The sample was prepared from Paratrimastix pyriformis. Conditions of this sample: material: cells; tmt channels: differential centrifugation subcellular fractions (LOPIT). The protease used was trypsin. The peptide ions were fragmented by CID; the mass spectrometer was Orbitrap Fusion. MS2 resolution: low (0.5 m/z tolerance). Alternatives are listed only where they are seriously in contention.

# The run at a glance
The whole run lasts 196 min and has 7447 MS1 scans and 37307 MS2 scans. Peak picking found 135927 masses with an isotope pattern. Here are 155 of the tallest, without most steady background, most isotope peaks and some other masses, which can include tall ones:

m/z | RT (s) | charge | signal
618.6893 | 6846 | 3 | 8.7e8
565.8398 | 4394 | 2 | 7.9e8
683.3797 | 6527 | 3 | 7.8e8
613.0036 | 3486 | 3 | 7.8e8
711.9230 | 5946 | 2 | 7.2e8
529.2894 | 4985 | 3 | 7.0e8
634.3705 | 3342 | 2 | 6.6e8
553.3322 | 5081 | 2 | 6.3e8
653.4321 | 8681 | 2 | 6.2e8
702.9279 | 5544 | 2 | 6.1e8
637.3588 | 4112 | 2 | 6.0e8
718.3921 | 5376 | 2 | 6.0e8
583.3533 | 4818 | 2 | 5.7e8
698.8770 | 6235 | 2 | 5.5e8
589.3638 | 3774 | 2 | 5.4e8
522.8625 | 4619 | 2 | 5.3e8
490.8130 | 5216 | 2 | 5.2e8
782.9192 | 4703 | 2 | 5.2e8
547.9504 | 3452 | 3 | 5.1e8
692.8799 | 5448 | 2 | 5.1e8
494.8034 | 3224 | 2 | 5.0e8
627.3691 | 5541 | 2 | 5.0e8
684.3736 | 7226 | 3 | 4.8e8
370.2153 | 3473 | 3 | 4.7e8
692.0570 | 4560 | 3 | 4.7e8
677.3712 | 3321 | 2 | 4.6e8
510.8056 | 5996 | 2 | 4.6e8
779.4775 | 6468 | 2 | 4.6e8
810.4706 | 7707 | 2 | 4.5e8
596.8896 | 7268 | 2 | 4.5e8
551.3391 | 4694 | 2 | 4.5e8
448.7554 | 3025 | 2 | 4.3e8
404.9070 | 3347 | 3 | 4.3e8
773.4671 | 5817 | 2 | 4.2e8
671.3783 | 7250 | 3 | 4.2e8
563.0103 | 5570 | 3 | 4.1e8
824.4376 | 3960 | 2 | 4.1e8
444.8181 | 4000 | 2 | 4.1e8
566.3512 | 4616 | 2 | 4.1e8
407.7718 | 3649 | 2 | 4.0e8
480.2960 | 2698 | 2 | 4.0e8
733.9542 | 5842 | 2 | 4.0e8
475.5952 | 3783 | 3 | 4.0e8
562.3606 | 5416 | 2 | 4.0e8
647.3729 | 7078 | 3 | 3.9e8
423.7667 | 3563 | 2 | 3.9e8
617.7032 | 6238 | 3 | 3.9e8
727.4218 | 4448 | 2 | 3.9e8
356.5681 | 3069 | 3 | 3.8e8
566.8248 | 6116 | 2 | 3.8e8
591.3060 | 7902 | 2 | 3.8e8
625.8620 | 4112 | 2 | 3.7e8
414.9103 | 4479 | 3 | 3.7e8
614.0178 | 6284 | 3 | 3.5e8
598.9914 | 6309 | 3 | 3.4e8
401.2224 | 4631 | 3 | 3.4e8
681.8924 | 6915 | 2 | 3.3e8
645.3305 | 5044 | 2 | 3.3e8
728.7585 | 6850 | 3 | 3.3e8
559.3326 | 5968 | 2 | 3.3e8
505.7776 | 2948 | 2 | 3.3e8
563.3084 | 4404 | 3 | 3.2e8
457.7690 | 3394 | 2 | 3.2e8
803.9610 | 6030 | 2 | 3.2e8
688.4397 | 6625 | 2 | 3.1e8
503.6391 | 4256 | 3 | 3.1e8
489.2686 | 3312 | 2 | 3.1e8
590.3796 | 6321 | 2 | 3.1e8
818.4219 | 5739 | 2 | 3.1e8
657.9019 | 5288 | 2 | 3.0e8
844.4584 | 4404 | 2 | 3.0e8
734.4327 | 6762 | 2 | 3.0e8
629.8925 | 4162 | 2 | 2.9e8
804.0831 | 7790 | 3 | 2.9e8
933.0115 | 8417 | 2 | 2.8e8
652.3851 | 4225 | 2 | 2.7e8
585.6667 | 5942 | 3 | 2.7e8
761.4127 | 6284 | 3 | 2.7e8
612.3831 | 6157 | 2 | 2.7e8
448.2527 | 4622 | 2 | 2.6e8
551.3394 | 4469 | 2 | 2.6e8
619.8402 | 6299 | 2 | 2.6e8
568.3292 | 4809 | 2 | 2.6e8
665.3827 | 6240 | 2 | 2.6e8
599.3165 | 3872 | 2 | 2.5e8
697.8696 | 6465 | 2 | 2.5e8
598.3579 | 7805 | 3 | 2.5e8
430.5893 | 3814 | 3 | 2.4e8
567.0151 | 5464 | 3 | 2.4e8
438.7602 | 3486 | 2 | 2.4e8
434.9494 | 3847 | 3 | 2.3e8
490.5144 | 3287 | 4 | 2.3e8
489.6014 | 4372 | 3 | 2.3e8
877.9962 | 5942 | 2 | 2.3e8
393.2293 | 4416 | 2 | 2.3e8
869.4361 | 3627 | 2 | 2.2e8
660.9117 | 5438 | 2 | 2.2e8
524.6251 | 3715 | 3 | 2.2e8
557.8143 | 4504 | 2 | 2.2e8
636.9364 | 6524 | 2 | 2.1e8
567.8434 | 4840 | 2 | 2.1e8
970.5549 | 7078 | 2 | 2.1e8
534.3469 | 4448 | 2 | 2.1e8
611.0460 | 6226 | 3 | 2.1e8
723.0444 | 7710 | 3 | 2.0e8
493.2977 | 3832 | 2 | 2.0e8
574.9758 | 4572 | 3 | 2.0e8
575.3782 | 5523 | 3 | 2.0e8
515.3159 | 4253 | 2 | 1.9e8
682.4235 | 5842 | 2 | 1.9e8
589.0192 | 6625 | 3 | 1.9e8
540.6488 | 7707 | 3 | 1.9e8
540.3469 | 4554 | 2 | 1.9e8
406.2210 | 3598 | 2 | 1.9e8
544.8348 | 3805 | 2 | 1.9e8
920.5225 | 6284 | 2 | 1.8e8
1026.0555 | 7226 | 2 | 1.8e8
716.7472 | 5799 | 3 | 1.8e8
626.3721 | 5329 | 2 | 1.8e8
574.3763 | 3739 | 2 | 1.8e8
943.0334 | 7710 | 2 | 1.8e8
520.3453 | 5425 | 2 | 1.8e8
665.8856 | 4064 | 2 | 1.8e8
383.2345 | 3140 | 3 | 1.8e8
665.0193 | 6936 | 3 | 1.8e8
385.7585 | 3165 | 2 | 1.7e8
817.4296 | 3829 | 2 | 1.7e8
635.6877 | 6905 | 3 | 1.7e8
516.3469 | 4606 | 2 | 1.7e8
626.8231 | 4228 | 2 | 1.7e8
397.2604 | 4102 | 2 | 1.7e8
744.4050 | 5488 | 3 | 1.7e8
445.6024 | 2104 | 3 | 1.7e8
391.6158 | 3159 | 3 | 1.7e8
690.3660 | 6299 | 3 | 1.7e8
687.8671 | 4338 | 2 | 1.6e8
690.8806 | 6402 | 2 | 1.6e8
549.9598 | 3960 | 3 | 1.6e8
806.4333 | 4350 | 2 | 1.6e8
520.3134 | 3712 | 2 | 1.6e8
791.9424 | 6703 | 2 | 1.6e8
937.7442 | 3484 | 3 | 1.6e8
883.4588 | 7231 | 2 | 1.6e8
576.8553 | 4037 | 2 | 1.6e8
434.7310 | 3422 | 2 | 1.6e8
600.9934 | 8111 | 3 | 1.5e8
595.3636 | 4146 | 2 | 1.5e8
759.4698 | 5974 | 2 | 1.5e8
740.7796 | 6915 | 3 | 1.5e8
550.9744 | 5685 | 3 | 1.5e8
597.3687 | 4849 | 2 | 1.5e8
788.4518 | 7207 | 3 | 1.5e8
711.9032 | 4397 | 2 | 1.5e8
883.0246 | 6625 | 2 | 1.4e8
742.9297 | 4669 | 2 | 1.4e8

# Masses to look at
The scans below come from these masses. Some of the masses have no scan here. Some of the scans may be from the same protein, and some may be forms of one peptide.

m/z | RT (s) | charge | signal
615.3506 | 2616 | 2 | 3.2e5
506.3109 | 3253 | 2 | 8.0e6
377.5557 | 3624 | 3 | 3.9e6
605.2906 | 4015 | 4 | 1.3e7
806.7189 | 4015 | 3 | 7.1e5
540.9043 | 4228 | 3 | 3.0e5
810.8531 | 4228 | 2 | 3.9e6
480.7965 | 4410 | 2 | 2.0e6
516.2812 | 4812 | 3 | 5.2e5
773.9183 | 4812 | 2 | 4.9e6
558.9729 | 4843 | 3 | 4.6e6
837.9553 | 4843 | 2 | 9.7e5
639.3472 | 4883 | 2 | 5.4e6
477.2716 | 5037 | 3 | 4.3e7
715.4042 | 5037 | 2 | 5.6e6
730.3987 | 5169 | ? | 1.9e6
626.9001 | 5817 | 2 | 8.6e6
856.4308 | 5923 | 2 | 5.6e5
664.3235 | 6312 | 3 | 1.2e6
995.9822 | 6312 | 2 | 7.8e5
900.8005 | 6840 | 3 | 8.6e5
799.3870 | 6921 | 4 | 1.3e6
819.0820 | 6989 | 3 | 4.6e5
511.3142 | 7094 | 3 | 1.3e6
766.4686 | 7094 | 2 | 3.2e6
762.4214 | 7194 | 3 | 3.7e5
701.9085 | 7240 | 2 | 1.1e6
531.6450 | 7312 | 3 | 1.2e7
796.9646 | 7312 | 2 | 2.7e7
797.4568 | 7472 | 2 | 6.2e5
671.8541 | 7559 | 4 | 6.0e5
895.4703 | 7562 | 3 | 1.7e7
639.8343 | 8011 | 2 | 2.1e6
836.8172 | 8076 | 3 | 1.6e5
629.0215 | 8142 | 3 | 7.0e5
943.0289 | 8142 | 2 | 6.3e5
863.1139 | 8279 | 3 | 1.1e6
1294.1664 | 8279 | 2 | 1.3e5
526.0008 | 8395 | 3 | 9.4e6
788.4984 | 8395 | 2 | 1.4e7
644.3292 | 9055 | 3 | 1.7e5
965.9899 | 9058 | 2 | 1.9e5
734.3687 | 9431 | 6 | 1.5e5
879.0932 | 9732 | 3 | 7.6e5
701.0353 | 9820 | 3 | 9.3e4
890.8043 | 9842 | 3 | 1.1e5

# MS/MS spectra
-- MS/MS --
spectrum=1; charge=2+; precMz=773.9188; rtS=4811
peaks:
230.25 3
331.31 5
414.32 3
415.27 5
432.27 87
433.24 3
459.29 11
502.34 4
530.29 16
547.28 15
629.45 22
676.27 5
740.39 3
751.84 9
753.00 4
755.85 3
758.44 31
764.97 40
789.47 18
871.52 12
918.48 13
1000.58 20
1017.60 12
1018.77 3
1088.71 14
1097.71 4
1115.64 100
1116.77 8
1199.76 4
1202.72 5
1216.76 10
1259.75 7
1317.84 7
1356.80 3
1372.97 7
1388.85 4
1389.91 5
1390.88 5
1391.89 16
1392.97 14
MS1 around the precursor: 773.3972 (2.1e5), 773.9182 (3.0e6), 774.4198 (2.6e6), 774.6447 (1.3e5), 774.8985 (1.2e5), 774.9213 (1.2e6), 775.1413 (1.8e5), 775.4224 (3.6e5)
Fragment matches:
432.27 → y4
547.28 → y5
676.27 → y6
789.47 → y7
918.48 → y8
1017.60 → y9
1088.71 → y10
1216.76 → y11
331.31 → b1
459.29 → b2
629.45 → b4
758.44 → b5
871.52 → b6
1000.58 → b7
1115.64 → b8
1202.72 → b9
1259.75 → b10
414.32 → y4-H2O
415.27 → y4-NH3
1199.76 → y11-NH3
740.39 → b5-H2O
1097.71 → b8-H2O
502.34 → a3
530.29 → b3 or y5-NH3
764.97 → p-H2O++
433.24 → y4 isotope
1018.77 → y9 isotope
1116.77 → b8 isotope
Candidate: [TMT6plex]-TQAVELEDSGLR (confidence 0.99)

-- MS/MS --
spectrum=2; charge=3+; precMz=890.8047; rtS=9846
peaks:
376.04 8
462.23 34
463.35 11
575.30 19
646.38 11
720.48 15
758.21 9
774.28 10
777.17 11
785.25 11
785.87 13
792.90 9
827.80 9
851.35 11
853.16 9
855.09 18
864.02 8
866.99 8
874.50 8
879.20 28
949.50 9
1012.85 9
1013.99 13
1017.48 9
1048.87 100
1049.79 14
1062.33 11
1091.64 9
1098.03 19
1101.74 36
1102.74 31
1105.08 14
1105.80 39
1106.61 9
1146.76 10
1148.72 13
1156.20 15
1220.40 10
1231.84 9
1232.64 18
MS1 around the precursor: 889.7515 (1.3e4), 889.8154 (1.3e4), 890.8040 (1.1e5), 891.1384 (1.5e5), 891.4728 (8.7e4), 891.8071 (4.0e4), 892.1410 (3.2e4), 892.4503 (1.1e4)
Fragment matches:
462.23 → y4
575.30 → y5
646.38 → y6
774.28 → y7
785.87 → y14++
1101.74 → b8
720.48 → b11++
827.80 → b13++
1048.87 → b17++
1105.08 → b18++
1220.40 → b20++
1146.76 → b19-H2O++
463.35 → y4 isotope
1102.74 → b8 isotope
Candidate: [TMT6plex]-WLGETLGDPQLSQELQAITEGR (confidence 0.90)

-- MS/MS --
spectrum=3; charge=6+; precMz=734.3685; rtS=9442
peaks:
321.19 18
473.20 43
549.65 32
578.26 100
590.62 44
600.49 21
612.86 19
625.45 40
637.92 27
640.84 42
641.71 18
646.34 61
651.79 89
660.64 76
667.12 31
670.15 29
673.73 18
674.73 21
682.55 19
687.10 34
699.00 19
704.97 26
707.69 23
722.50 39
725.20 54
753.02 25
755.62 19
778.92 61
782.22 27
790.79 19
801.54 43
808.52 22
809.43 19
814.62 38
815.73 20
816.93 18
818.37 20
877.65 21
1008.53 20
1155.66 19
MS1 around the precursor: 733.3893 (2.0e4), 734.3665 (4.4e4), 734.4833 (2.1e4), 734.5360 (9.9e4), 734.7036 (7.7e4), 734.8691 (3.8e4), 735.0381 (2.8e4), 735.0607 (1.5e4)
Fragment matches:
473.20 → y2
321.19 → y4++
646.34 → y12++
1008.53 → y9-H2O
Candidate: [TMT6plex]-FWDFELISAPPAAQPSDDQPEGQPDAAPAPADGAAPAPK[TMT6plex] (confidence 0.60) / anything else (confidence 0.40)

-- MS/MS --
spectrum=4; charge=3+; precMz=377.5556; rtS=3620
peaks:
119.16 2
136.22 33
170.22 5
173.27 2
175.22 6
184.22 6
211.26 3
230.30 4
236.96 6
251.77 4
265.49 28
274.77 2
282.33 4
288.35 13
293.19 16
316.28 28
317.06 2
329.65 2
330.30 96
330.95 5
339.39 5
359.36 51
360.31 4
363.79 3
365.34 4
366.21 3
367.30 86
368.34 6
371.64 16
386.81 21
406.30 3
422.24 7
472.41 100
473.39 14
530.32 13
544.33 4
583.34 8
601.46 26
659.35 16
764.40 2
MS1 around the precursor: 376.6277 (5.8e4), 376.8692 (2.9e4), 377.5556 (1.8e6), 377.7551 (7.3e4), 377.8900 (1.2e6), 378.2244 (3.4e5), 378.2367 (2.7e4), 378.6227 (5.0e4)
Fragment matches:
175.22 → y1
288.35 → y2
359.36 → y3
472.41 → y4
236.96 → y4++
601.46 → y5
764.40 → y6
367.30 → b1
184.22 → b1++
530.32 → b2
659.35 → b3
330.30 → b3++
386.81 → b4++
422.24 → b5++
339.39 → a1
371.64 → p-H2O+++
136.22 → immonium Y
360.31 → y3 isotope
368.34 → b1 isotope
473.39 → y4 isotope
Candidate: [TMT6plex]-HYELALR (confidence 0.99)

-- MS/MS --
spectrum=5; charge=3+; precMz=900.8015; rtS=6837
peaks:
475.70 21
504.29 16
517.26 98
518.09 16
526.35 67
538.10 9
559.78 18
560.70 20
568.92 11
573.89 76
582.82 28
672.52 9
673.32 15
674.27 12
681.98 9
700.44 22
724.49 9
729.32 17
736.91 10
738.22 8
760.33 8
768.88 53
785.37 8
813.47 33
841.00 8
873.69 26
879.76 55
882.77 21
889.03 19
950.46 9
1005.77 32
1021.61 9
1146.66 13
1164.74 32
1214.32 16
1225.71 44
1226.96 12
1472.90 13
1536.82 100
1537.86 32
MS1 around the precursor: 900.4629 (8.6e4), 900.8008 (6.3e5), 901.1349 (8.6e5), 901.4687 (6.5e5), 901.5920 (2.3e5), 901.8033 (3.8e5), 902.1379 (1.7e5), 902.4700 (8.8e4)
Fragment matches:
1021.61 → y8
1225.71 → y10
1536.82 → y13
768.88 → y13++
700.44 → b4
813.47 → b5
950.46 → b6
475.70 → b6++
526.35 → b7++
1164.74 → b8
582.82 → b8++
681.98 → b10++
1214.32 → b19++
1146.66 → b8-H2O
1537.86 → y13 isotope
Candidate: [TMT6plex]-LNENIHTIPTIGFNM[Oxidation]EEVEVR (confidence 0.99)

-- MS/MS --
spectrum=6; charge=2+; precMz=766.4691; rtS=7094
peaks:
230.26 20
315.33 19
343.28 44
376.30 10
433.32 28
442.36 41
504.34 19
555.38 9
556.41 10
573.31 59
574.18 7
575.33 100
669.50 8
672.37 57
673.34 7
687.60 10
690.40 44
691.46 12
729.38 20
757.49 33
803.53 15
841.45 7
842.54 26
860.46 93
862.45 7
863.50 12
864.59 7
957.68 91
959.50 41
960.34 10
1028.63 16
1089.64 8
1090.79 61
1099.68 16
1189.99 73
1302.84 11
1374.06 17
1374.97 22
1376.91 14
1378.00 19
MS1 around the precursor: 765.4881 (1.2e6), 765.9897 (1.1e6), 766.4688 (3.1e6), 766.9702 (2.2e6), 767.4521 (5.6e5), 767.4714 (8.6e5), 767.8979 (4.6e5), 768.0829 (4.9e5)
Fragment matches:
376.30 → y1
433.32 → y2
504.34 → y3
575.33 → y4
690.40 → y5
803.53 → y6
860.46 → y7
959.50 → y8
1090.79 → y9
343.28 → b1
442.36 → b2
573.31 → b3
672.37 → b4
729.38 → b5
842.54 → b6
957.68 → b7
1028.63 → b8
1099.68 → b9
555.38 → b3-H2O
315.33 → a1
757.49 → p-H2O++
574.18 → b3 isotope
691.46 → y5 isotope
960.34 → y8 isotope
Candidate: [TMT6plex]-IVMVGLDAAGK[TMT6plex] (confidence 0.99)

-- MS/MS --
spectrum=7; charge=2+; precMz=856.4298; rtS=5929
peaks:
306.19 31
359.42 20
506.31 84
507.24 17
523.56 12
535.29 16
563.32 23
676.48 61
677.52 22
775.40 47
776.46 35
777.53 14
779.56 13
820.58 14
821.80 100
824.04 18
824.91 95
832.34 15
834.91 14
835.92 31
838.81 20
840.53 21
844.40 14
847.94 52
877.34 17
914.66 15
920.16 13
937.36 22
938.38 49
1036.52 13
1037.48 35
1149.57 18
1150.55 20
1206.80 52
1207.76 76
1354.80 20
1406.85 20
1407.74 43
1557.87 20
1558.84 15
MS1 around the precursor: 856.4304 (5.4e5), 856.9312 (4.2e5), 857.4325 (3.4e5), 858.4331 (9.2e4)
Fragment matches:
306.19 → y2
506.31 → y4
779.56 → y7
937.36 → y9
1036.52 → y10
1149.57 → y11
359.42 → b1
563.32 → b3
676.48 → b4
775.40 → b5
1206.80 → b10
1406.85 → b12
535.29 → a3
507.24 → y4 isotope
Candidate: [TMT6plex]-EGFLVTGSADAEMR (confidence 0.99)

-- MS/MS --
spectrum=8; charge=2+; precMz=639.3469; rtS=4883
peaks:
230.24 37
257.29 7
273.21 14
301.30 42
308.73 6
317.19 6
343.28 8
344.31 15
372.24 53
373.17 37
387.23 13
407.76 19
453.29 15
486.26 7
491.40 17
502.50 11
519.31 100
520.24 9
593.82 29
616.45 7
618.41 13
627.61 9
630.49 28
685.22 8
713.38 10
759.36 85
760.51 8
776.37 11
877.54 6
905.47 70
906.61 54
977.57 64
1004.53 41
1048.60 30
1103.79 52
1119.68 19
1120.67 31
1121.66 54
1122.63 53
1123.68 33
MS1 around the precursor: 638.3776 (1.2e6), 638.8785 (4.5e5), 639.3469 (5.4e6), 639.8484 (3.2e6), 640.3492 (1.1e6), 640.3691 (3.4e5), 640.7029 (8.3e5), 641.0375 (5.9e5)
Fragment matches:
502.50 → y4
759.36 → y6
977.57 → y8
301.30 → b1
372.24 → b2
519.31 → b3
616.45 → b4
776.37 → b5
905.47 → b6
1004.53 → b7
1103.79 → b8
257.29 → y2-NH3
273.21 → a1
344.31 → a2
491.40 → a3
877.54 → a6
630.49 → p-H2O++
520.24 → b3 isotope
760.51 → y6 isotope
Candidate: [TMT6plex]-AAFPC[Carbamidomethyl]EVVR (confidence 0.99)

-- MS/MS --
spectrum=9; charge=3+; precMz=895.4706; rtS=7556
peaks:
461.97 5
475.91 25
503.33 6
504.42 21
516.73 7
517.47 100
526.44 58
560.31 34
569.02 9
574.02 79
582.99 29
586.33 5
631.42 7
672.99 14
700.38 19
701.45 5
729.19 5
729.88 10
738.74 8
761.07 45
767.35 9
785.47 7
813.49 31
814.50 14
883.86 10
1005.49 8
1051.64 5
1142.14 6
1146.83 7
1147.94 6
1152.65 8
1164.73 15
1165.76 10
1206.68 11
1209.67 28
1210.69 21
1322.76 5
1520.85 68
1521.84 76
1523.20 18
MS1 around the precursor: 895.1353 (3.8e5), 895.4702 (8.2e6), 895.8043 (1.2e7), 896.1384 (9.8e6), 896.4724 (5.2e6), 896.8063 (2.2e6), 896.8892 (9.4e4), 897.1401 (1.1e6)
Relative to scan 5, the neutral mass is about 15.99 Da lighter. The peaks in common include scan 5's b4, b5, b6++, b7++, b8 and b8++. Moved by the same mass, divided by the ion's charge: scan 5's y8 to 1005.49, y10 to 1209.67, y13 to 1520.85, y13++ to 761.07.
Fragment matches:
631.42 → y5
1005.49 → y8
503.33 → y8++
1152.65 → y9
1209.67 → y10
1322.76 → y11
1520.85 → y13
761.07 → y13++
586.33 → b3
700.38 → b4
813.49 → b5
475.91 → b6++
1051.64 → b7
526.44 → b7++
1164.73 → b8
582.99 → b8++
738.74 → b11++
767.35 → b12++
1146.83 → b8-H2O
672.99 → b10-H2O++
785.47 → a5
729.88 → b11-H2O++ or b11-NH3++
701.45 → b4 isotope
814.50 → b5 isotope
1147.94 → b8-H2O isotope
1165.76 → b8 isotope
1210.69 → y10 isotope
1521.84 → y13 isotope
Candidate: [TMT6plex]-LNENIHTIPTIGFNMEEVEVR (confidence 0.99)

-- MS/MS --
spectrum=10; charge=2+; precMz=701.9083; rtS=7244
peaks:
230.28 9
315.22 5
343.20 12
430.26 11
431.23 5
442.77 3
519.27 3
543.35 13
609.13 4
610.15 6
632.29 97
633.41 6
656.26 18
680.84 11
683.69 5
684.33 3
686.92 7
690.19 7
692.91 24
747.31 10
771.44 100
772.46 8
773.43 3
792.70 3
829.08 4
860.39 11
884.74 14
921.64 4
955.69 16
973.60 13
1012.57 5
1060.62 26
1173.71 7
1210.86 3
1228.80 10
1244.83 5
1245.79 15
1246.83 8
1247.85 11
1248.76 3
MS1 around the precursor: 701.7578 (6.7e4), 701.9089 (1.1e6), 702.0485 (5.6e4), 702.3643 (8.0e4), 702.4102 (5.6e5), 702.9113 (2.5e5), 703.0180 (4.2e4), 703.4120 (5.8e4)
Fragment matches:
519.27 → y5
632.29 → y6
747.31 → y7
860.39 → y8
973.60 → y9
1060.62 → y10
343.20 → b1
430.26 → b2
543.35 → b3
656.26 → b4
771.44 → b5
884.74 → b6
955.69 → b7
1012.57 → b8
1228.80 → b10
315.22 → a1
692.91 → p-H2O++
633.41 → y6 isotope
772.46 → b5 isotope
Candidate: [TMT6plex]-LSLIDLAGSER (confidence 0.99)

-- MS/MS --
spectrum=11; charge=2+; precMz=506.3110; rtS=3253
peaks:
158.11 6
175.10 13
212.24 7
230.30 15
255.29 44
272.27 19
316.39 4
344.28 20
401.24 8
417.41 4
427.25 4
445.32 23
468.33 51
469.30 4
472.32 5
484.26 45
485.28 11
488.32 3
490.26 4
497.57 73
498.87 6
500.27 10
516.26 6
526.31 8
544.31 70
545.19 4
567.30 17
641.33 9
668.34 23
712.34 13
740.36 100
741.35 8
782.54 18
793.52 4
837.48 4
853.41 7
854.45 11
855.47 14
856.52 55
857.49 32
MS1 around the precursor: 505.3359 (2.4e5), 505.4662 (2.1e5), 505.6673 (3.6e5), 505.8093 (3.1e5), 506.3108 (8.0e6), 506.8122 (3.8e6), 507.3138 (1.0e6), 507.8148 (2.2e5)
Fragment matches:
175.10 → y1
272.27 → y2
468.33 → y4
567.30 → y5
668.34 → y6
344.28 → b1
445.32 → b2
544.31 → b3
641.33 → b4
740.36 → b5
837.48 → b6
158.11 → y1-NH3
427.25 → b2-H2O
526.31 → b3-H2O
316.39 → a1
417.41 → a2
516.26 → a3
712.34 → a5
497.57 → p-H2O++
469.30 → y4 isotope
545.19 → b3 isotope
741.35 → b5 isotope
Candidate: [TMT6plex]-NTVPVPR (confidence 0.99)

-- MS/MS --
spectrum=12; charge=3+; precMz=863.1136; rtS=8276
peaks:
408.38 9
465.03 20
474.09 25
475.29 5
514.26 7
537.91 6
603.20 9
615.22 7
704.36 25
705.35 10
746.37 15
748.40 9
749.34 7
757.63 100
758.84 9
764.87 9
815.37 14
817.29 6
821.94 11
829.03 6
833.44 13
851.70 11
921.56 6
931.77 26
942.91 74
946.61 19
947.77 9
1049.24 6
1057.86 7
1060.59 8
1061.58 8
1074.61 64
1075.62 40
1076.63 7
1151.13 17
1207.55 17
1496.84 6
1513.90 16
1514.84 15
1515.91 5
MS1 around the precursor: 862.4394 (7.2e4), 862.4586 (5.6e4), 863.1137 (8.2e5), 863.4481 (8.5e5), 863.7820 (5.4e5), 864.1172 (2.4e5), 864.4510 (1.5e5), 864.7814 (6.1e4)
Fragment matches:
474.09 → y4
603.20 → y5
704.36 → y6
817.29 → y7
931.77 → y8
1060.59 → y9
1513.90 → y13
757.63 → y13++
921.56 → y16++
514.26 → b3
615.22 → b4
746.37 → b5
833.44 → b6
946.61 → b7
1074.61 → b8
537.91 → b8++
764.87 → b12++
829.03 → b13++
942.91 → b15++
1057.86 → b17++
1207.55 → b20++
1496.84 → y13-NH3
748.40 → y13-H2O++
815.37 → b6-H2O
475.29 → y4 isotope
705.35 → y6 isotope
947.77 → b7 isotope
1075.62 → b8 isotope
1514.84 → y13 isotope
Candidate: [TMT6plex]-GQVTMSIQPQDLENITEDAIR (confidence 0.99)

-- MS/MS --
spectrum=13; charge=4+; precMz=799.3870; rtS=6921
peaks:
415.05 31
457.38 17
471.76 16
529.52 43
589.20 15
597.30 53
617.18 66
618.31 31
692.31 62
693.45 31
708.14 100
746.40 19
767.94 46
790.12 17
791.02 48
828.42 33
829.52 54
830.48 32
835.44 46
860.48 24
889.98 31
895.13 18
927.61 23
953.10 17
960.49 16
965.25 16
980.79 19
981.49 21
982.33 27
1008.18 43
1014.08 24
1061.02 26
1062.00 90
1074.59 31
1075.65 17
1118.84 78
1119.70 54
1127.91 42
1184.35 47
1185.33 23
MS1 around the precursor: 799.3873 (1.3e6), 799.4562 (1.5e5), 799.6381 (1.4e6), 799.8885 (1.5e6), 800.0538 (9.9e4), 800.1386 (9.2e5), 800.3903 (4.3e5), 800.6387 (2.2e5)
Fragment matches:
529.52 → y4
692.31 → y5
829.52 → y6
471.76 → y7++
895.13 → y12++
597.30 → y12+++
981.49 → y14++
1061.02 → y15++
1118.84 → y16++
746.40 → y16+++
1184.35 → y17++
790.12 → y17+++
860.48 → y19+++
457.38 → b2
617.18 → b3
828.42 → b5
1074.59 → b7
835.44 → b17+++
965.25 → b20+++
618.31 → b3 isotope
693.45 → y5 isotope
830.48 → y6 isotope
1075.65 → b7 isotope
Candidate: [TMT6plex]-INC[Carbamidomethyl]PNMDC[Carbamidomethyl]GDC[Carbamidomethyl]AK[TMT6plex]EELHYLLQR (confidence 0.99)

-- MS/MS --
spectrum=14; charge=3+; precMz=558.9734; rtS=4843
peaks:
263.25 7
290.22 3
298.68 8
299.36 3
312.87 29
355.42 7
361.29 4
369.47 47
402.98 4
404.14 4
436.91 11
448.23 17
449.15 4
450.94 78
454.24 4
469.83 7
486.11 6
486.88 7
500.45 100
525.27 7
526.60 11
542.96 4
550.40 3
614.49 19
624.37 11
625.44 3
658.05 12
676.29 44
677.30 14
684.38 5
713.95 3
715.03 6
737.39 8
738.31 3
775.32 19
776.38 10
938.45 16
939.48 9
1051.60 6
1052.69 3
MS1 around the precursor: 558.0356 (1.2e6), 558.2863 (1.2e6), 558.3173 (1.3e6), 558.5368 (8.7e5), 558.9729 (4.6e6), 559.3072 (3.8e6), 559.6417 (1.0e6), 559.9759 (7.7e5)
Fragment matches:
290.22 → y2
361.29 → y3
448.23 → y4
676.29 → y6
775.32 → y7
938.45 → y8
469.83 → y8++
1051.60 → y9
526.60 → y9++
454.24 → b2
525.27 → b3
263.25 → b3++
624.37 → b4
312.87 → b4++
737.39 → b5
369.47 → b5++
450.94 → b6++
500.45 → b7++
614.49 → b9++
658.05 → b10++
684.38 → b11-H2O++
449.15 → y4 isotope
625.44 → b4 isotope
677.30 → y6 isotope
738.31 → b5 isotope
776.38 → y7 isotope
939.48 → y8 isotope
1052.69 → y9 isotope
Candidate: [TMT6plex]-SHAVIYVIDSADR (confidence 0.99)

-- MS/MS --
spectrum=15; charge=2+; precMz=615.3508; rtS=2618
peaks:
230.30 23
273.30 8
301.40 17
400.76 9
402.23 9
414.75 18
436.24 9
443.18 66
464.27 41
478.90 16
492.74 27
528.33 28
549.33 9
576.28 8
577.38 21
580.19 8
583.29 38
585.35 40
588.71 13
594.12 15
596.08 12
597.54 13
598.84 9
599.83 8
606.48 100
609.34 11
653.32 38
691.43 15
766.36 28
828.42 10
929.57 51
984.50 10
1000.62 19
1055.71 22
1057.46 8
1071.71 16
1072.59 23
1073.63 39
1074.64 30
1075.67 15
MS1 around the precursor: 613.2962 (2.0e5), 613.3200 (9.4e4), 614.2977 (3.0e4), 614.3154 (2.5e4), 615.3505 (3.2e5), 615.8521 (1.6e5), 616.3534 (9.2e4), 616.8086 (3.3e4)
Fragment matches: nothing assigned
Candidate: no confident match

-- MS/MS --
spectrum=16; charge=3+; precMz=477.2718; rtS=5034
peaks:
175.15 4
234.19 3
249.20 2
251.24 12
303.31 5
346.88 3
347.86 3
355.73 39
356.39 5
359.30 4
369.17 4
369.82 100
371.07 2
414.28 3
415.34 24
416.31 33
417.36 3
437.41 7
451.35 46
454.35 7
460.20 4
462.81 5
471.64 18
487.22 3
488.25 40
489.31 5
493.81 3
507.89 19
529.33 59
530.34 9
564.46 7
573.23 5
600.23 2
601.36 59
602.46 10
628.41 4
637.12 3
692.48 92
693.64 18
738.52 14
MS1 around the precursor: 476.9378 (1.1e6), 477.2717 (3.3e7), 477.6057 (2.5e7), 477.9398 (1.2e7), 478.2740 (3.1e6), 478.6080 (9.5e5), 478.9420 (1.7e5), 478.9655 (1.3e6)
Fragment matches:
175.15 → y1
303.31 → y2
416.31 → y3
529.33 → y4
692.48 → y5
346.88 → y5++
415.34 → y6++
359.30 → b1
488.25 → b2
601.36 → b3
738.52 → b4
369.82 → b4++
451.35 → b5++
507.89 → b6++
564.46 → b7++
628.41 → b8++
417.36 → y3 isotope
489.31 → b2 isotope
530.34 → y4 isotope
602.46 → b3 isotope
693.64 → y5 isotope
Candidate: [TMT6plex]-EELHYLLQR (confidence 0.99)

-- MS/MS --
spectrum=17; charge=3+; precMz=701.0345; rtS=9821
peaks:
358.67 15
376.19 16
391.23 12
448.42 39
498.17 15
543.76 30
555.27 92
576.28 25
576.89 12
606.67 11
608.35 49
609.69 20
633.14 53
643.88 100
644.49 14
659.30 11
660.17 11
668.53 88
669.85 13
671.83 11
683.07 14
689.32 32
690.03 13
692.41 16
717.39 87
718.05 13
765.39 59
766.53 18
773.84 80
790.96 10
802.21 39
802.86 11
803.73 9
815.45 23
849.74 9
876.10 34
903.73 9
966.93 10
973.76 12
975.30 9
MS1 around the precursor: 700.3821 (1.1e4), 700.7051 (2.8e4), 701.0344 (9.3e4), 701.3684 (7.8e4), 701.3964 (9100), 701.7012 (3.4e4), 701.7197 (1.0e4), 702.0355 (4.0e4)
Fragment matches:
668.53 → y6
765.39 → y7
576.89 → b8++
717.39 → b11++
790.96 → b12++
660.17 → b10-H2O++
766.53 → y7 isotope
Candidate: [TMT6plex]-AQ[Deamidated]ISVEFFLAPFSGSDR (confidence 0.45) / anything else (confidence 0.55)

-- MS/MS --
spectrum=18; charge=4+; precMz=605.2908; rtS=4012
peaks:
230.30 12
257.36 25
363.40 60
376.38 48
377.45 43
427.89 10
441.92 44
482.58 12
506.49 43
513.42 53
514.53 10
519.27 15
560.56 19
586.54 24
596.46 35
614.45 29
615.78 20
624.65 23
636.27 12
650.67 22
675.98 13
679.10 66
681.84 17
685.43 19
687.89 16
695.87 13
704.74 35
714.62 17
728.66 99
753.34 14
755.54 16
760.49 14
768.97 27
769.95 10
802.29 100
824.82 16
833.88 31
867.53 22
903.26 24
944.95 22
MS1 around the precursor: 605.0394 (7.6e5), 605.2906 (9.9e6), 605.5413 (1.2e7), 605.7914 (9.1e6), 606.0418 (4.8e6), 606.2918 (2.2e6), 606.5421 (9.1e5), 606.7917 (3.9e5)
Fragment matches:
376.38 → y1
513.42 → y2
257.36 → y2++
614.45 → y3
685.43 → y4
482.58 → y6++
560.56 → y8++
624.65 → y10++
704.74 → y11++
768.97 → y12++
833.88 → y13++
519.27 → b2
753.34 → b4
441.92 → b5++
506.49 → b6++
586.54 → b7++
650.67 → b9++
679.10 → b10++
728.66 → b11++
802.29 → b12++
867.53 → b13++
903.26 → b14++
514.53 → y2 isotope
Candidate: [TMT6plex]-EC[Carbamidomethyl]PHEEC[Carbamidomethyl]GAGVFMATHK[TMT6plex] (confidence 0.99)

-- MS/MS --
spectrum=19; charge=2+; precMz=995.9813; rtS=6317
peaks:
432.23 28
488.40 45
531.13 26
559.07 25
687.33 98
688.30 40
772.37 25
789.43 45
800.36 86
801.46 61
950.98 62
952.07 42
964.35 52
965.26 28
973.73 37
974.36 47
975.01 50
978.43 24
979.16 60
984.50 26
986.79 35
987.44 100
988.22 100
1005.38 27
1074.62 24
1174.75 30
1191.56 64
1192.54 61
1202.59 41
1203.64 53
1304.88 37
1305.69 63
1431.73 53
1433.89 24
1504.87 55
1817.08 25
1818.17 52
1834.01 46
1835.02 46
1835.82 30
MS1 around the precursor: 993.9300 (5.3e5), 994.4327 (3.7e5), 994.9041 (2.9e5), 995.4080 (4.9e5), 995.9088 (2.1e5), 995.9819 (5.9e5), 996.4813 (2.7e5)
Fragment matches:
432.23 → y3
789.43 → y6
1005.38 → y8
1191.56 → y9
488.40 → b2
687.33 → b4
800.36 → b5
1202.59 → b8
531.13 → a3
772.37 → y6-NH3 or a5
986.79 → p-H2O++
688.30 → b4 isotope
Candidate: [TMT6plex]-EEAQLWSEVEEQER (confidence 0.99)

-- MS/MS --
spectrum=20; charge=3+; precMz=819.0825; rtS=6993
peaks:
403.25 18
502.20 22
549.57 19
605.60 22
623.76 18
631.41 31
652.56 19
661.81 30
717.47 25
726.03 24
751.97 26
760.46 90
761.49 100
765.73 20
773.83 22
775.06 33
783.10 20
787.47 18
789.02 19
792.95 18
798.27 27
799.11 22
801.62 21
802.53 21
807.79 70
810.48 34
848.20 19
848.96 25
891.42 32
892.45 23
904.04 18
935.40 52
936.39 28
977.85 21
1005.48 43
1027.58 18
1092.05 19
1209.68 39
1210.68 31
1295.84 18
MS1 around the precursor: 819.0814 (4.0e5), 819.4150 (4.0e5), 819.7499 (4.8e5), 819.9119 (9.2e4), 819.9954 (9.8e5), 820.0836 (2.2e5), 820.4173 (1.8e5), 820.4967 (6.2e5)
Compared with scan 9, the neutral mass is about 229.16 Da lighter. The peaks in common include that scan's y5, y8 and y10. Shifted by that mass, divided by the ion's charge: that scan's b8 to 935.40, b11++ to 623.76, b12++ to 652.56.
Fragment matches:
403.25 → y3
502.20 → y4
631.41 → y5
760.46 → y6
891.42 → y7
1005.48 → y8
1209.68 → y10
605.60 → y10++
661.81 → y11++
935.40 → b8
623.76 → b11++
652.56 → b12++
726.03 → b13++
783.10 → b14++
977.85 → b17++
751.97 → y13-H2O++
773.83 → b14-H2O++
904.04 → b16-H2O++
892.45 → y7 isotope
1210.68 → y10 isotope
Candidate: LNENIHTIPTIGFNMEEVEVR (confidence 0.99)

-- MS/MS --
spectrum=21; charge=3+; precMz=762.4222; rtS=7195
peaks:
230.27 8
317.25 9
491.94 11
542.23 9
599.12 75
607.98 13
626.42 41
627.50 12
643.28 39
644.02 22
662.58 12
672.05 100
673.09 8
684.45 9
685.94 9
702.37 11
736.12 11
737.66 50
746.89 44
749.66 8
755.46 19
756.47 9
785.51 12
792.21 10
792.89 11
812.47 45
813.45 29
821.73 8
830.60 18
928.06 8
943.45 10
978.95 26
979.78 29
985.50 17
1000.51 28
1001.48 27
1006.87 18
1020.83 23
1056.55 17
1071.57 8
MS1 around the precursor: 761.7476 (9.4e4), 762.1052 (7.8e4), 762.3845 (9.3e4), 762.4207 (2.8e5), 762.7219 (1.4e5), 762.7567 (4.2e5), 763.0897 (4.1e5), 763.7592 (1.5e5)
Fragment matches:
317.25 → y3
626.42 → y6
755.46 → y7
812.47 → y8
943.45 → y9
1000.51 → y10
1071.57 → y11
684.45 → b5
785.51 → b6
607.98 → b11++
672.05 → b13++
737.66 → b14++
830.60 → b16++
985.50 → b19++
1020.83 → b20++
1056.55 → b21++
599.12 → b11-H2O++
643.28 → y13++ or b12++
627.50 → y6 isotope
756.47 → y7 isotope
813.45 → y8 isotope
Candidate: [TMT6plex]-AQLAATGSATLAGMGEPVLAAR (confidence 0.90)

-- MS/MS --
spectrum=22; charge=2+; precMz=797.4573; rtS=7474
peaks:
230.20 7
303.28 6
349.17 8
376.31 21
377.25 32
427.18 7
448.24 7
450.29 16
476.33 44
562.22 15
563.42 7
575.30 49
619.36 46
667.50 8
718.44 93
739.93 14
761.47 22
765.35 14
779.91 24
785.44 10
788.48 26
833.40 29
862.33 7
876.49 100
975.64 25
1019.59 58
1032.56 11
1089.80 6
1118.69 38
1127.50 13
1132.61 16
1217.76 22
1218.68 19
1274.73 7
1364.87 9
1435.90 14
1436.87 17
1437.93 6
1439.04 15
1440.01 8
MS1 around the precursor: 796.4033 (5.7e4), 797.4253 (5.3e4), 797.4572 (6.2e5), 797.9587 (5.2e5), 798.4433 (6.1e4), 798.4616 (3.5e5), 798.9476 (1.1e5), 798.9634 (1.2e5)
Fragment matches:
376.31 → y1
562.22 → y3
619.36 → y4
718.44 → y5
833.40 → y6
1019.59 → y7
1118.69 → y8
1217.76 → y9
377.25 → b1
476.33 → b2
575.30 → b3
761.47 → b4
876.49 → b5
975.64 → b6
1032.56 → b7
1089.80 → b8
1218.68 → b9
349.17 → a1
448.24 → a2
788.48 → p-H2O++
Candidate: [TMT6plex]-FVVWDVGGQ[Deamidated]K[TMT6plex] (confidence 0.99)

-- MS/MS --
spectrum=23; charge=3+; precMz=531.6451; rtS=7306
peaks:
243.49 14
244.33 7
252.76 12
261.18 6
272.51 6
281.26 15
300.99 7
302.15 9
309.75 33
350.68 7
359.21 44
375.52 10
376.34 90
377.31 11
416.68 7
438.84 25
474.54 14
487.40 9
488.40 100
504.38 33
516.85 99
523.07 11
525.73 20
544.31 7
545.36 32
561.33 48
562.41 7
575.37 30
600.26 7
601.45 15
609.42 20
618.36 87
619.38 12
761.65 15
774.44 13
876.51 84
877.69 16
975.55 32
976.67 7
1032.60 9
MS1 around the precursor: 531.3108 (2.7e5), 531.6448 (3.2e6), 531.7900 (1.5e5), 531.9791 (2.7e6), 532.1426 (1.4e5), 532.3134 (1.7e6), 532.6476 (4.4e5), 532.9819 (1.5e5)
Relative to scan 22, the neutral mass is about 0.99 Da lighter. The peaks in common include scan 22's b3, b5, b6, b7 and y1.
Fragment matches:
376.34 → y1
504.38 → y2
252.76 → y2++
561.33 → y3
281.26 → y3++
618.36 → y4
309.75 → y4++
359.21 → y5++
416.68 → y6++
575.37 → b3
876.51 → b5
438.84 → b5++
975.55 → b6
488.40 → b6++
1032.60 → b7
516.85 → b7++
545.36 → b8++
487.40 → y2-NH3
544.31 → y3-NH3
601.45 → y4-NH3
525.73 → p-H2O+++
562.41 → y3 isotope
619.38 → y4 isotope
877.69 → b5 isotope
976.67 → b6 isotope
Candidate: [TMT6plex]-FVVWDVGGQK[TMT6plex] (confidence 0.99)

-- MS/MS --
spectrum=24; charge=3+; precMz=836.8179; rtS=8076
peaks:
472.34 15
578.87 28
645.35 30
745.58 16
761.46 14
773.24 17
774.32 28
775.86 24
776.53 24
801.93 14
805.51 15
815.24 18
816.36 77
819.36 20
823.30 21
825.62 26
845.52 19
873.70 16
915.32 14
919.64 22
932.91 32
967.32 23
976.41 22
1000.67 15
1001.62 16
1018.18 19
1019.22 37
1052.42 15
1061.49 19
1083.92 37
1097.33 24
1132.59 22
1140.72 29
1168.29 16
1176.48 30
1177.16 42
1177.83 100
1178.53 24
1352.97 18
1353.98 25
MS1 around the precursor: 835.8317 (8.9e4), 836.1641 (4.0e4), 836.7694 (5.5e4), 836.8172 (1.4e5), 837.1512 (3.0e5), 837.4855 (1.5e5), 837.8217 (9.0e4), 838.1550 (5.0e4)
Fragment matches:
645.35 → y7
774.32 → y8
845.52 → y9
1352.97 → y14
819.36 → y16++
1019.22 → y20++
1083.92 → y21++
472.34 → b2
773.24 → b5
1000.67 → b7
578.87 → b8++
775.86 → b12++
932.91 → b15++
976.41 → b16++
1061.49 → b18++
1132.59 → b20++
Candidate: [TMT6plex]-LEAETVQRPALLLAESIGAAAR (confidence 0.99)

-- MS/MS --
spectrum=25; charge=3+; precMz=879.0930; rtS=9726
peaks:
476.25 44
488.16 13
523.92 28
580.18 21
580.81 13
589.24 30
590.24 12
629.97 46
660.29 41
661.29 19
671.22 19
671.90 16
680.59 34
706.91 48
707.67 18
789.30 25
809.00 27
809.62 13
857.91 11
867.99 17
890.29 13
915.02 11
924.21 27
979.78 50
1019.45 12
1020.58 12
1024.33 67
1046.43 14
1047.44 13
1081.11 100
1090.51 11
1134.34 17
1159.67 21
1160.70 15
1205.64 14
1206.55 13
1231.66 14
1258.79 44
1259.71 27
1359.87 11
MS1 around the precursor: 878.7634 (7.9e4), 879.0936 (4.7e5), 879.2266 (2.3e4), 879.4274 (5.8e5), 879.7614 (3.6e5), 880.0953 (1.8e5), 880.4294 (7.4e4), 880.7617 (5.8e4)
Fragment matches:
476.25 → y4
589.24 → y5
660.29 → y6
789.30 → y7
890.29 → y8
1019.45 → y9
1090.51 → y10
1205.64 → y11
1046.43 → b8
523.92 → b8++
1159.67 → b9
1258.79 → b10
1359.87 → b11
680.59 → b11++
809.00 → b14++
924.21 → b16++
1024.33 → b18++
706.91 → b12-H2O++
915.02 → b16-H2O++
979.78 → b17-H2O++
629.97 → b10++ or y12-H2O++
590.24 → y5 isotope
661.29 → y6 isotope
1160.70 → b9 isotope
1206.55 → y11 isotope
1259.71 → b10 isotope
Candidate: [TMT6plex]-AGEDLMEALVTADAETEALDDAR (confidence 0.99)

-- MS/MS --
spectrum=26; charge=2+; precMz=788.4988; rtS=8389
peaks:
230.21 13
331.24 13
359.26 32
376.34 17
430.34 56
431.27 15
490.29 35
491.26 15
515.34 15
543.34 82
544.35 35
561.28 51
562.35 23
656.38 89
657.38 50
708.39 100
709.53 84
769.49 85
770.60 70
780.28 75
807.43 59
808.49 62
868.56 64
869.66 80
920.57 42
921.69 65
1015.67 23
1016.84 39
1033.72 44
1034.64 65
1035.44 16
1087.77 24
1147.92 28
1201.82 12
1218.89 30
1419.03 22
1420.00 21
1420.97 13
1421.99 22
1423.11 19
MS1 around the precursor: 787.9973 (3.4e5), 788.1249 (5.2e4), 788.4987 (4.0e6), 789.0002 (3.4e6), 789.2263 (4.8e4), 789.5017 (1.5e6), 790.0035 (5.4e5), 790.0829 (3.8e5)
Fragment matches:
376.34 → y1
490.29 → y2
561.28 → y3
708.39 → y4
807.43 → y5
920.57 → y6
1033.72 → y7
359.26 → b1
430.34 → b2
543.34 → b3
656.38 → b4
769.49 → b5
868.56 → b6
1015.67 → b7
331.24 → a1
515.34 → a3
431.27 → b2 isotope
491.26 → y2 isotope
544.35 → b3 isotope
562.35 → y3 isotope
657.38 → b4 isotope
Candidate: [TMT6plex]-EAILLVFANK[TMT6plex] (confidence 0.99)

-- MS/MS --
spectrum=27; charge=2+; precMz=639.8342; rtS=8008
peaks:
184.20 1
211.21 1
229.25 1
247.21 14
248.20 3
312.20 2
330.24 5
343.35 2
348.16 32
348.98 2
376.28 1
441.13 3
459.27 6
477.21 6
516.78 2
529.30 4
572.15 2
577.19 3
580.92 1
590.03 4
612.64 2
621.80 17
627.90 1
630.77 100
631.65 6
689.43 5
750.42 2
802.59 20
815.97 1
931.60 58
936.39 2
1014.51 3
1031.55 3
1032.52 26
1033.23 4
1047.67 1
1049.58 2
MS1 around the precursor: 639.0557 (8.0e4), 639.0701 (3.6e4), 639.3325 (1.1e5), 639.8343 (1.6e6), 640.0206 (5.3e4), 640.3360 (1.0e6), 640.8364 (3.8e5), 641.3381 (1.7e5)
Fragment matches: nothing assigned
Candidate: no reliable match

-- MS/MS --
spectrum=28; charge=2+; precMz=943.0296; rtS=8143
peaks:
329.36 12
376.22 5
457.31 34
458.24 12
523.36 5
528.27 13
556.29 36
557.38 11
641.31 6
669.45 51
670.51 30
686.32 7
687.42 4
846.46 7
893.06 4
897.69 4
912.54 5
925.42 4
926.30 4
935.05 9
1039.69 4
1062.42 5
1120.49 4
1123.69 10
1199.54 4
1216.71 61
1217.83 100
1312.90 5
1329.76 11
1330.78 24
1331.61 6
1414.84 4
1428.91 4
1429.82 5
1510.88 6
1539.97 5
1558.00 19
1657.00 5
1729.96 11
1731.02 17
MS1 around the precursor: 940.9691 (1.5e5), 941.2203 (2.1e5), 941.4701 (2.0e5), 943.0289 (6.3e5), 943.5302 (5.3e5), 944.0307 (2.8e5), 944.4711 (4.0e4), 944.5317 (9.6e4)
Fragment matches:
376.22 → y1
523.36 → y2
686.32 → y3
846.46 → y4
1216.71 → y7
1329.76 → y8
1428.91 → y9
329.36 → b1
457.31 → b2
556.29 → b3
669.45 → b4
926.30 → b6
1039.69 → b7
1539.97 → y10-NH3
528.27 → a3
641.31 → a4
458.24 → b2 isotope
557.38 → b3 isotope
687.42 → y3 isotope
Candidate: [TMT6plex]-VQVLPC[Carbamidomethyl]LC[Carbamidomethyl]YFK[TMT6plex] (confidence 0.99)

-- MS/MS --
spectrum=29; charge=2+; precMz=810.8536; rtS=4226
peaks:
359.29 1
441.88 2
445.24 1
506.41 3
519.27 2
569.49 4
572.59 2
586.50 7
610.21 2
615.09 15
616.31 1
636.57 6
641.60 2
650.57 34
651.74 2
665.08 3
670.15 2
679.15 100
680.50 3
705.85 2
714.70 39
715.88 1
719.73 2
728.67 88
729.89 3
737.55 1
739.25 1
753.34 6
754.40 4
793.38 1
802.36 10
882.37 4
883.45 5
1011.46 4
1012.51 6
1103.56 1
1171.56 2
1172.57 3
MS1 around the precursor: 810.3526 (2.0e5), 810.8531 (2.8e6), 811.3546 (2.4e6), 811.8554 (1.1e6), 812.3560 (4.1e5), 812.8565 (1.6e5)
Against scan 18, the neutral mass is about 797.44 Da lighter. Recurring here: scan 18's b2, b4, b6++, b9++, b10++ and b11++.
Fragment matches:
519.27 → b2
753.34 → b4
882.37 → b5
1011.46 → b6
506.41 → b6++
615.09 → b8++
650.57 → b9++
679.15 → b10++
728.67 → b11++
754.40 → b4 isotope
Candidate: [TMT6plex]-EC[Carbamidomethyl]PHEEC[Carbamidomethyl]GAGVF (confidence 0.99)

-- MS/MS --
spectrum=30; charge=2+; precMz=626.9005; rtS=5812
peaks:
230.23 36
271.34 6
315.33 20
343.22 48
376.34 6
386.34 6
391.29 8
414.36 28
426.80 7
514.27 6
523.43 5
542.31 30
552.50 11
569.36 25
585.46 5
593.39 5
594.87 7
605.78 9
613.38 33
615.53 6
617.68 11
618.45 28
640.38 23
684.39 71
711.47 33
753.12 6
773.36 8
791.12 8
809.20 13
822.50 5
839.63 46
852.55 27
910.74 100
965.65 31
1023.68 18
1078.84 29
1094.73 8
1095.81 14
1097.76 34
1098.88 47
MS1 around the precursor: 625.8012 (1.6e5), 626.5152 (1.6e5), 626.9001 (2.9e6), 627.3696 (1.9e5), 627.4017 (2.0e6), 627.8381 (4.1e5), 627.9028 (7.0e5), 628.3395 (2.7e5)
Fragment matches:
569.36 → y5
640.38 → y6
711.47 → y7
839.63 → y8
910.74 → y9
343.22 → b1
414.36 → b2
542.31 → b3
613.38 → b4
684.39 → b5
852.55 → b7
965.65 → b8
1078.84 → b9
271.34 → y2-NH3
822.50 → y8-NH3
315.33 → a1
386.34 → a2
514.27 → a3
585.46 → a4
617.68 → p-H2O++
Candidate: [TMT6plex]-LAQAAPALLR (confidence 0.99)

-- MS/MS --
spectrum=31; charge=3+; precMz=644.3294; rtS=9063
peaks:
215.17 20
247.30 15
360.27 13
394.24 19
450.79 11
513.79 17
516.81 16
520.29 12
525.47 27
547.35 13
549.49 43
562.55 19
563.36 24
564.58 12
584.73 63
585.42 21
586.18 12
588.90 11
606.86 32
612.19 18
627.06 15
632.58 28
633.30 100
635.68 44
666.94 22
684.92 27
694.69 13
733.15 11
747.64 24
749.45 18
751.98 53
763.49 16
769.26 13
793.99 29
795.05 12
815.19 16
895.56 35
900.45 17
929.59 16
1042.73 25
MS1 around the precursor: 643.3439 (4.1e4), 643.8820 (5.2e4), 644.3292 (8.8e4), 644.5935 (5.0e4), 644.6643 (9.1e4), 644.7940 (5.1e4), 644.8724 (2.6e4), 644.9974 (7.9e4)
Fragment matches:
563.36 → y4
763.49 → y6
793.99 → y14++
895.56 → b6
513.79 → b7++
549.49 → b8++
584.73 → b9++
684.92 → b11++
815.19 → b13++
749.45 → b12-H2O++
632.58 → b10-H2O++ or y5-H2O
Candidate: [TMT6plex]-DTMGFNMAALSFLQR (confidence 0.90)

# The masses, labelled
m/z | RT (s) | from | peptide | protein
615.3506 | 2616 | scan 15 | no label | -
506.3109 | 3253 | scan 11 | [TMT6plex]-NTVPVPR | Splicing factor 3B subunit 2 (A0ABQ8UMZ3)
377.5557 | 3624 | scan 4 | [TMT6plex]-HYELALR | U3 small nucleolar RNA-associated protein 12 (A0ABQ8UIC0)
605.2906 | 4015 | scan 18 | [TMT6plex]-EC[Carbamidomethyl]PHEEC[Carbamidomethyl]GAGVFMATHK[TMT6plex] | 40S ribosomal protein S27a (A0ABQ8UM12)
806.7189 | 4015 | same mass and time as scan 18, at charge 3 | [TMT6plex]-EC[Carbamidomethyl]PHEEC[Carbamidomethyl]GAGVFMATHK[TMT6plex] | 40S ribosomal protein S27a (A0ABQ8UM12)
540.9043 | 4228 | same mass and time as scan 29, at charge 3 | [TMT6plex]-EC[Carbamidomethyl]PHEEC[Carbamidomethyl]GAGVF | 40S ribosomal protein S27a (A0ABQ8UM12)
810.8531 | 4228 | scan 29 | [TMT6plex]-EC[Carbamidomethyl]PHEEC[Carbamidomethyl]GAGVF | 40S ribosomal protein S27a (A0ABQ8UM12)
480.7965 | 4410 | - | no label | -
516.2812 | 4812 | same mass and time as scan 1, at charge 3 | [TMT6plex]-TQAVELEDSGLR | Splicing factor 3B subunit 2 (A0ABQ8UMZ3)
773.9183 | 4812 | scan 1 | [TMT6plex]-TQAVELEDSGLR | Splicing factor 3B subunit 2 (A0ABQ8UMZ3)
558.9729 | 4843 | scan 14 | [TMT6plex]-SHAVIYVIDSADR | ADP-ribosylation factor 1 (A0ABQ8UBF6)
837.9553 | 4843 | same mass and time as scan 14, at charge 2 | [TMT6plex]-SHAVIYVIDSADR | ADP-ribosylation factor 1 (A0ABQ8UBF6)
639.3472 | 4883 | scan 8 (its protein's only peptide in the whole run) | [TMT6plex]-AAFPC[Carbamidomethyl]EVVR | NADH:flavin oxidoreductase (A0ABQ8UEL7) (rests on one peptide)
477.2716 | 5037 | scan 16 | [TMT6plex]-EELHYLLQR | ADP-ribosylation factor 1 (A0ABQ8UBF6)
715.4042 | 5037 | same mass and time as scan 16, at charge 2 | [TMT6plex]-EELHYLLQR | ADP-ribosylation factor 1 (A0ABQ8UBF6)
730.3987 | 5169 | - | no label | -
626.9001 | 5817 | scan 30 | [TMT6plex]-LAQAAPALLR | U3 small nucleolar RNA-associated protein 12 (A0ABQ8UIC0)
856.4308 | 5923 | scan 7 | [TMT6plex]-EGFLVTGSADAEMR | U3 small nucleolar RNA-associated protein 12 (A0ABQ8UIC0)
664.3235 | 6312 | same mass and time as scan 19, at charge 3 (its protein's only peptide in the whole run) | [TMT6plex]-EEAQLWSEVEEQER | Cilia- and flagella-associated protein 53 (A0ABQ8UC68) (rests on one peptide)
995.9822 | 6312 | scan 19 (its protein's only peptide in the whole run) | [TMT6plex]-EEAQLWSEVEEQER | Cilia- and flagella-associated protein 53 (A0ABQ8UC68) (rests on one peptide)
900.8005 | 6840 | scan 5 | [TMT6plex]-LNENIHTIPTIGFNM[Oxidation]EEVEVR | ADP-ribosylation factor 1 (A0ABQ8UBF6)
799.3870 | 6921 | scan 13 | [TMT6plex]-INC[Carbamidomethyl]PNMDC[Carbamidomethyl]GDC[Carbamidomethyl]AK[TMT6plex]EELHYLLQR | ADP-ribosylation factor 1 (A0ABQ8UBF6)
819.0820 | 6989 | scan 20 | LNENIHTIPTIGFNMEEVEVR | ADP-ribosylation factor 1 (A0ABQ8UBF6)
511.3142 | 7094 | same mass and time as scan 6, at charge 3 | [TMT6plex]-IVMVGLDAAGK[TMT6plex] | ADP-ribosylation factor 1 (A0ABQ8UBF6)
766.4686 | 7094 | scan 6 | [TMT6plex]-IVMVGLDAAGK[TMT6plex] | ADP-ribosylation factor 1 (A0ABQ8UBF6)
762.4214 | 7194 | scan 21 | [TMT6plex]-AQLAATGSATLAGMGEPVLAAR | U3 small nucleolar RNA-associated protein 12 (A0ABQ8UIC0)
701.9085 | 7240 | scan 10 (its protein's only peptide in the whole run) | [TMT6plex]-LSLIDLAGSER | Kinesin-related protein 10 (A0ABQ8US77) (rests on one peptide)
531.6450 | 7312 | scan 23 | [TMT6plex]-FVVWDVGGQK[TMT6plex] | ADP-ribosylation factor 1 (A0ABQ8UBF6)
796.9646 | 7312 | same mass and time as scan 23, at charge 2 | [TMT6plex]-FVVWDVGGQK[TMT6plex] | ADP-ribosylation factor 1 (A0ABQ8UBF6)
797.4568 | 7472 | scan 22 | [TMT6plex]-FVVWDVGGQ[Deamidated]K[TMT6plex] | ADP-ribosylation factor 1 (A0ABQ8UBF6)
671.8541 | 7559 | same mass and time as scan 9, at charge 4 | [TMT6plex]-LNENIHTIPTIGFNMEEVEVR | ADP-ribosylation factor 1 (A0ABQ8UBF6)
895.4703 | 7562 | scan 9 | [TMT6plex]-LNENIHTIPTIGFNMEEVEVR | ADP-ribosylation factor 1 (A0ABQ8UBF6)
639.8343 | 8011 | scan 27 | no label | -
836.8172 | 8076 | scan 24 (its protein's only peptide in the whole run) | [TMT6plex]-LEAETVQRPALLLAESIGAAAR | Uncharacterized protein (A0ABQ8V1M0) (rests on one peptide)
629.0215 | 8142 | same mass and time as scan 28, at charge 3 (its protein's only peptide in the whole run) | [TMT6plex]-VQVLPC[Carbamidomethyl]LC[Carbamidomethyl]YFK[TMT6plex] | ATP binding protein (A0ABQ8UEF1) (rests on one peptide)
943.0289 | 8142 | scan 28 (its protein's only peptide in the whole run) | [TMT6plex]-VQVLPC[Carbamidomethyl]LC[Carbamidomethyl]YFK[TMT6plex] | ATP binding protein (A0ABQ8UEF1) (rests on one peptide)
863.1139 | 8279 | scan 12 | [TMT6plex]-GQVTMSIQPQDLENITEDAIR | Splicing factor 3B subunit 2 (A0ABQ8UMZ3)
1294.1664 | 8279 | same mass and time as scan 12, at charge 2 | [TMT6plex]-GQVTMSIQPQDLENITEDAIR | Splicing factor 3B subunit 2 (A0ABQ8UMZ3)
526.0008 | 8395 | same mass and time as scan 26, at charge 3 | [TMT6plex]-EAILLVFANK[TMT6plex] | ADP-ribosylation factor 1 (A0ABQ8UBF6)
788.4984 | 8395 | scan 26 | [TMT6plex]-EAILLVFANK[TMT6plex] | ADP-ribosylation factor 1 (A0ABQ8UBF6)
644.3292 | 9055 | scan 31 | [TMT6plex]-DTMGFNMAALSFLQR | U3 small nucleolar RNA-associated protein 12 (A0ABQ8UIC0)
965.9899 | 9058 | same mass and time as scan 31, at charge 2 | [TMT6plex]-DTMGFNMAALSFLQR | U3 small nucleolar RNA-associated protein 12 (A0ABQ8UIC0)
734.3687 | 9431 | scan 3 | [TMT6plex]-FWDFELISAPPAAQPSDDQPEGQPDAAPAPADGAAPAPK[TMT6plex] (uncertain) | U3 small nucleolar RNA-associated protein 12 (A0ABQ8UIC0), if the peptide is right
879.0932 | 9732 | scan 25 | [TMT6plex]-AGEDLMEALVTADAETEALDDAR | U3 small nucleolar RNA-associated protein 12 (A0ABQ8UIC0)
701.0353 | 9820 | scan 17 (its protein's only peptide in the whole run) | [TMT6plex]-AQ[Deamidated]ISVEFFLAPFSGSDR (only a guess) | Exosome complex component RRP41 (A0ABQ8UI16), if the peptide is right (rests on one peptide)
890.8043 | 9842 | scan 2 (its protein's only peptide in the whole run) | [TMT6plex]-WLGETLGDPQLSQELQAITEGR | Guanine nucleotide-binding protein-like 1 (A0ABQ8UFM5) (rests on one peptide)

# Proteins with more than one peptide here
- Scans 1, 11 and 12: 3 peptides of Splicing factor 3B subunit 2 (PAPYR_4413, A0ABQ8UMZ3). These scans cover residues 146-152, 582-602 and 614-625 of its 666 residues.
- Scans 4, 7, 21, 25, 30 and 31: 6 peptides of U3 small nucleolar RNA-associated protein 12 (PAPYR_6107, A0ABQ8UIC0). These scans cover residues 216-229, 244-250, 561-582, 1049-1071, 1175-1184 and 1188-1202 of its 1274 residues. Scan 3 may belong here too.
- Scans 5, 6, 9, 13, 14, 16, 20, 22, 23 and 26: 7 peptides of ADP-ribosylation factor 1 (PAPYR_8108, A0ABQ8UBF6). These scans cover residues 54-64, 73-93, 97-106, 119-131, 134-155 and 160-169 of its 225 residues.
- Scans 18 and 29: 2 peptides of 40S ribosomal protein S27a (PAPYR_4558, A0ABQ8UM12). These scans cover residues 64-80 of its 102 residues.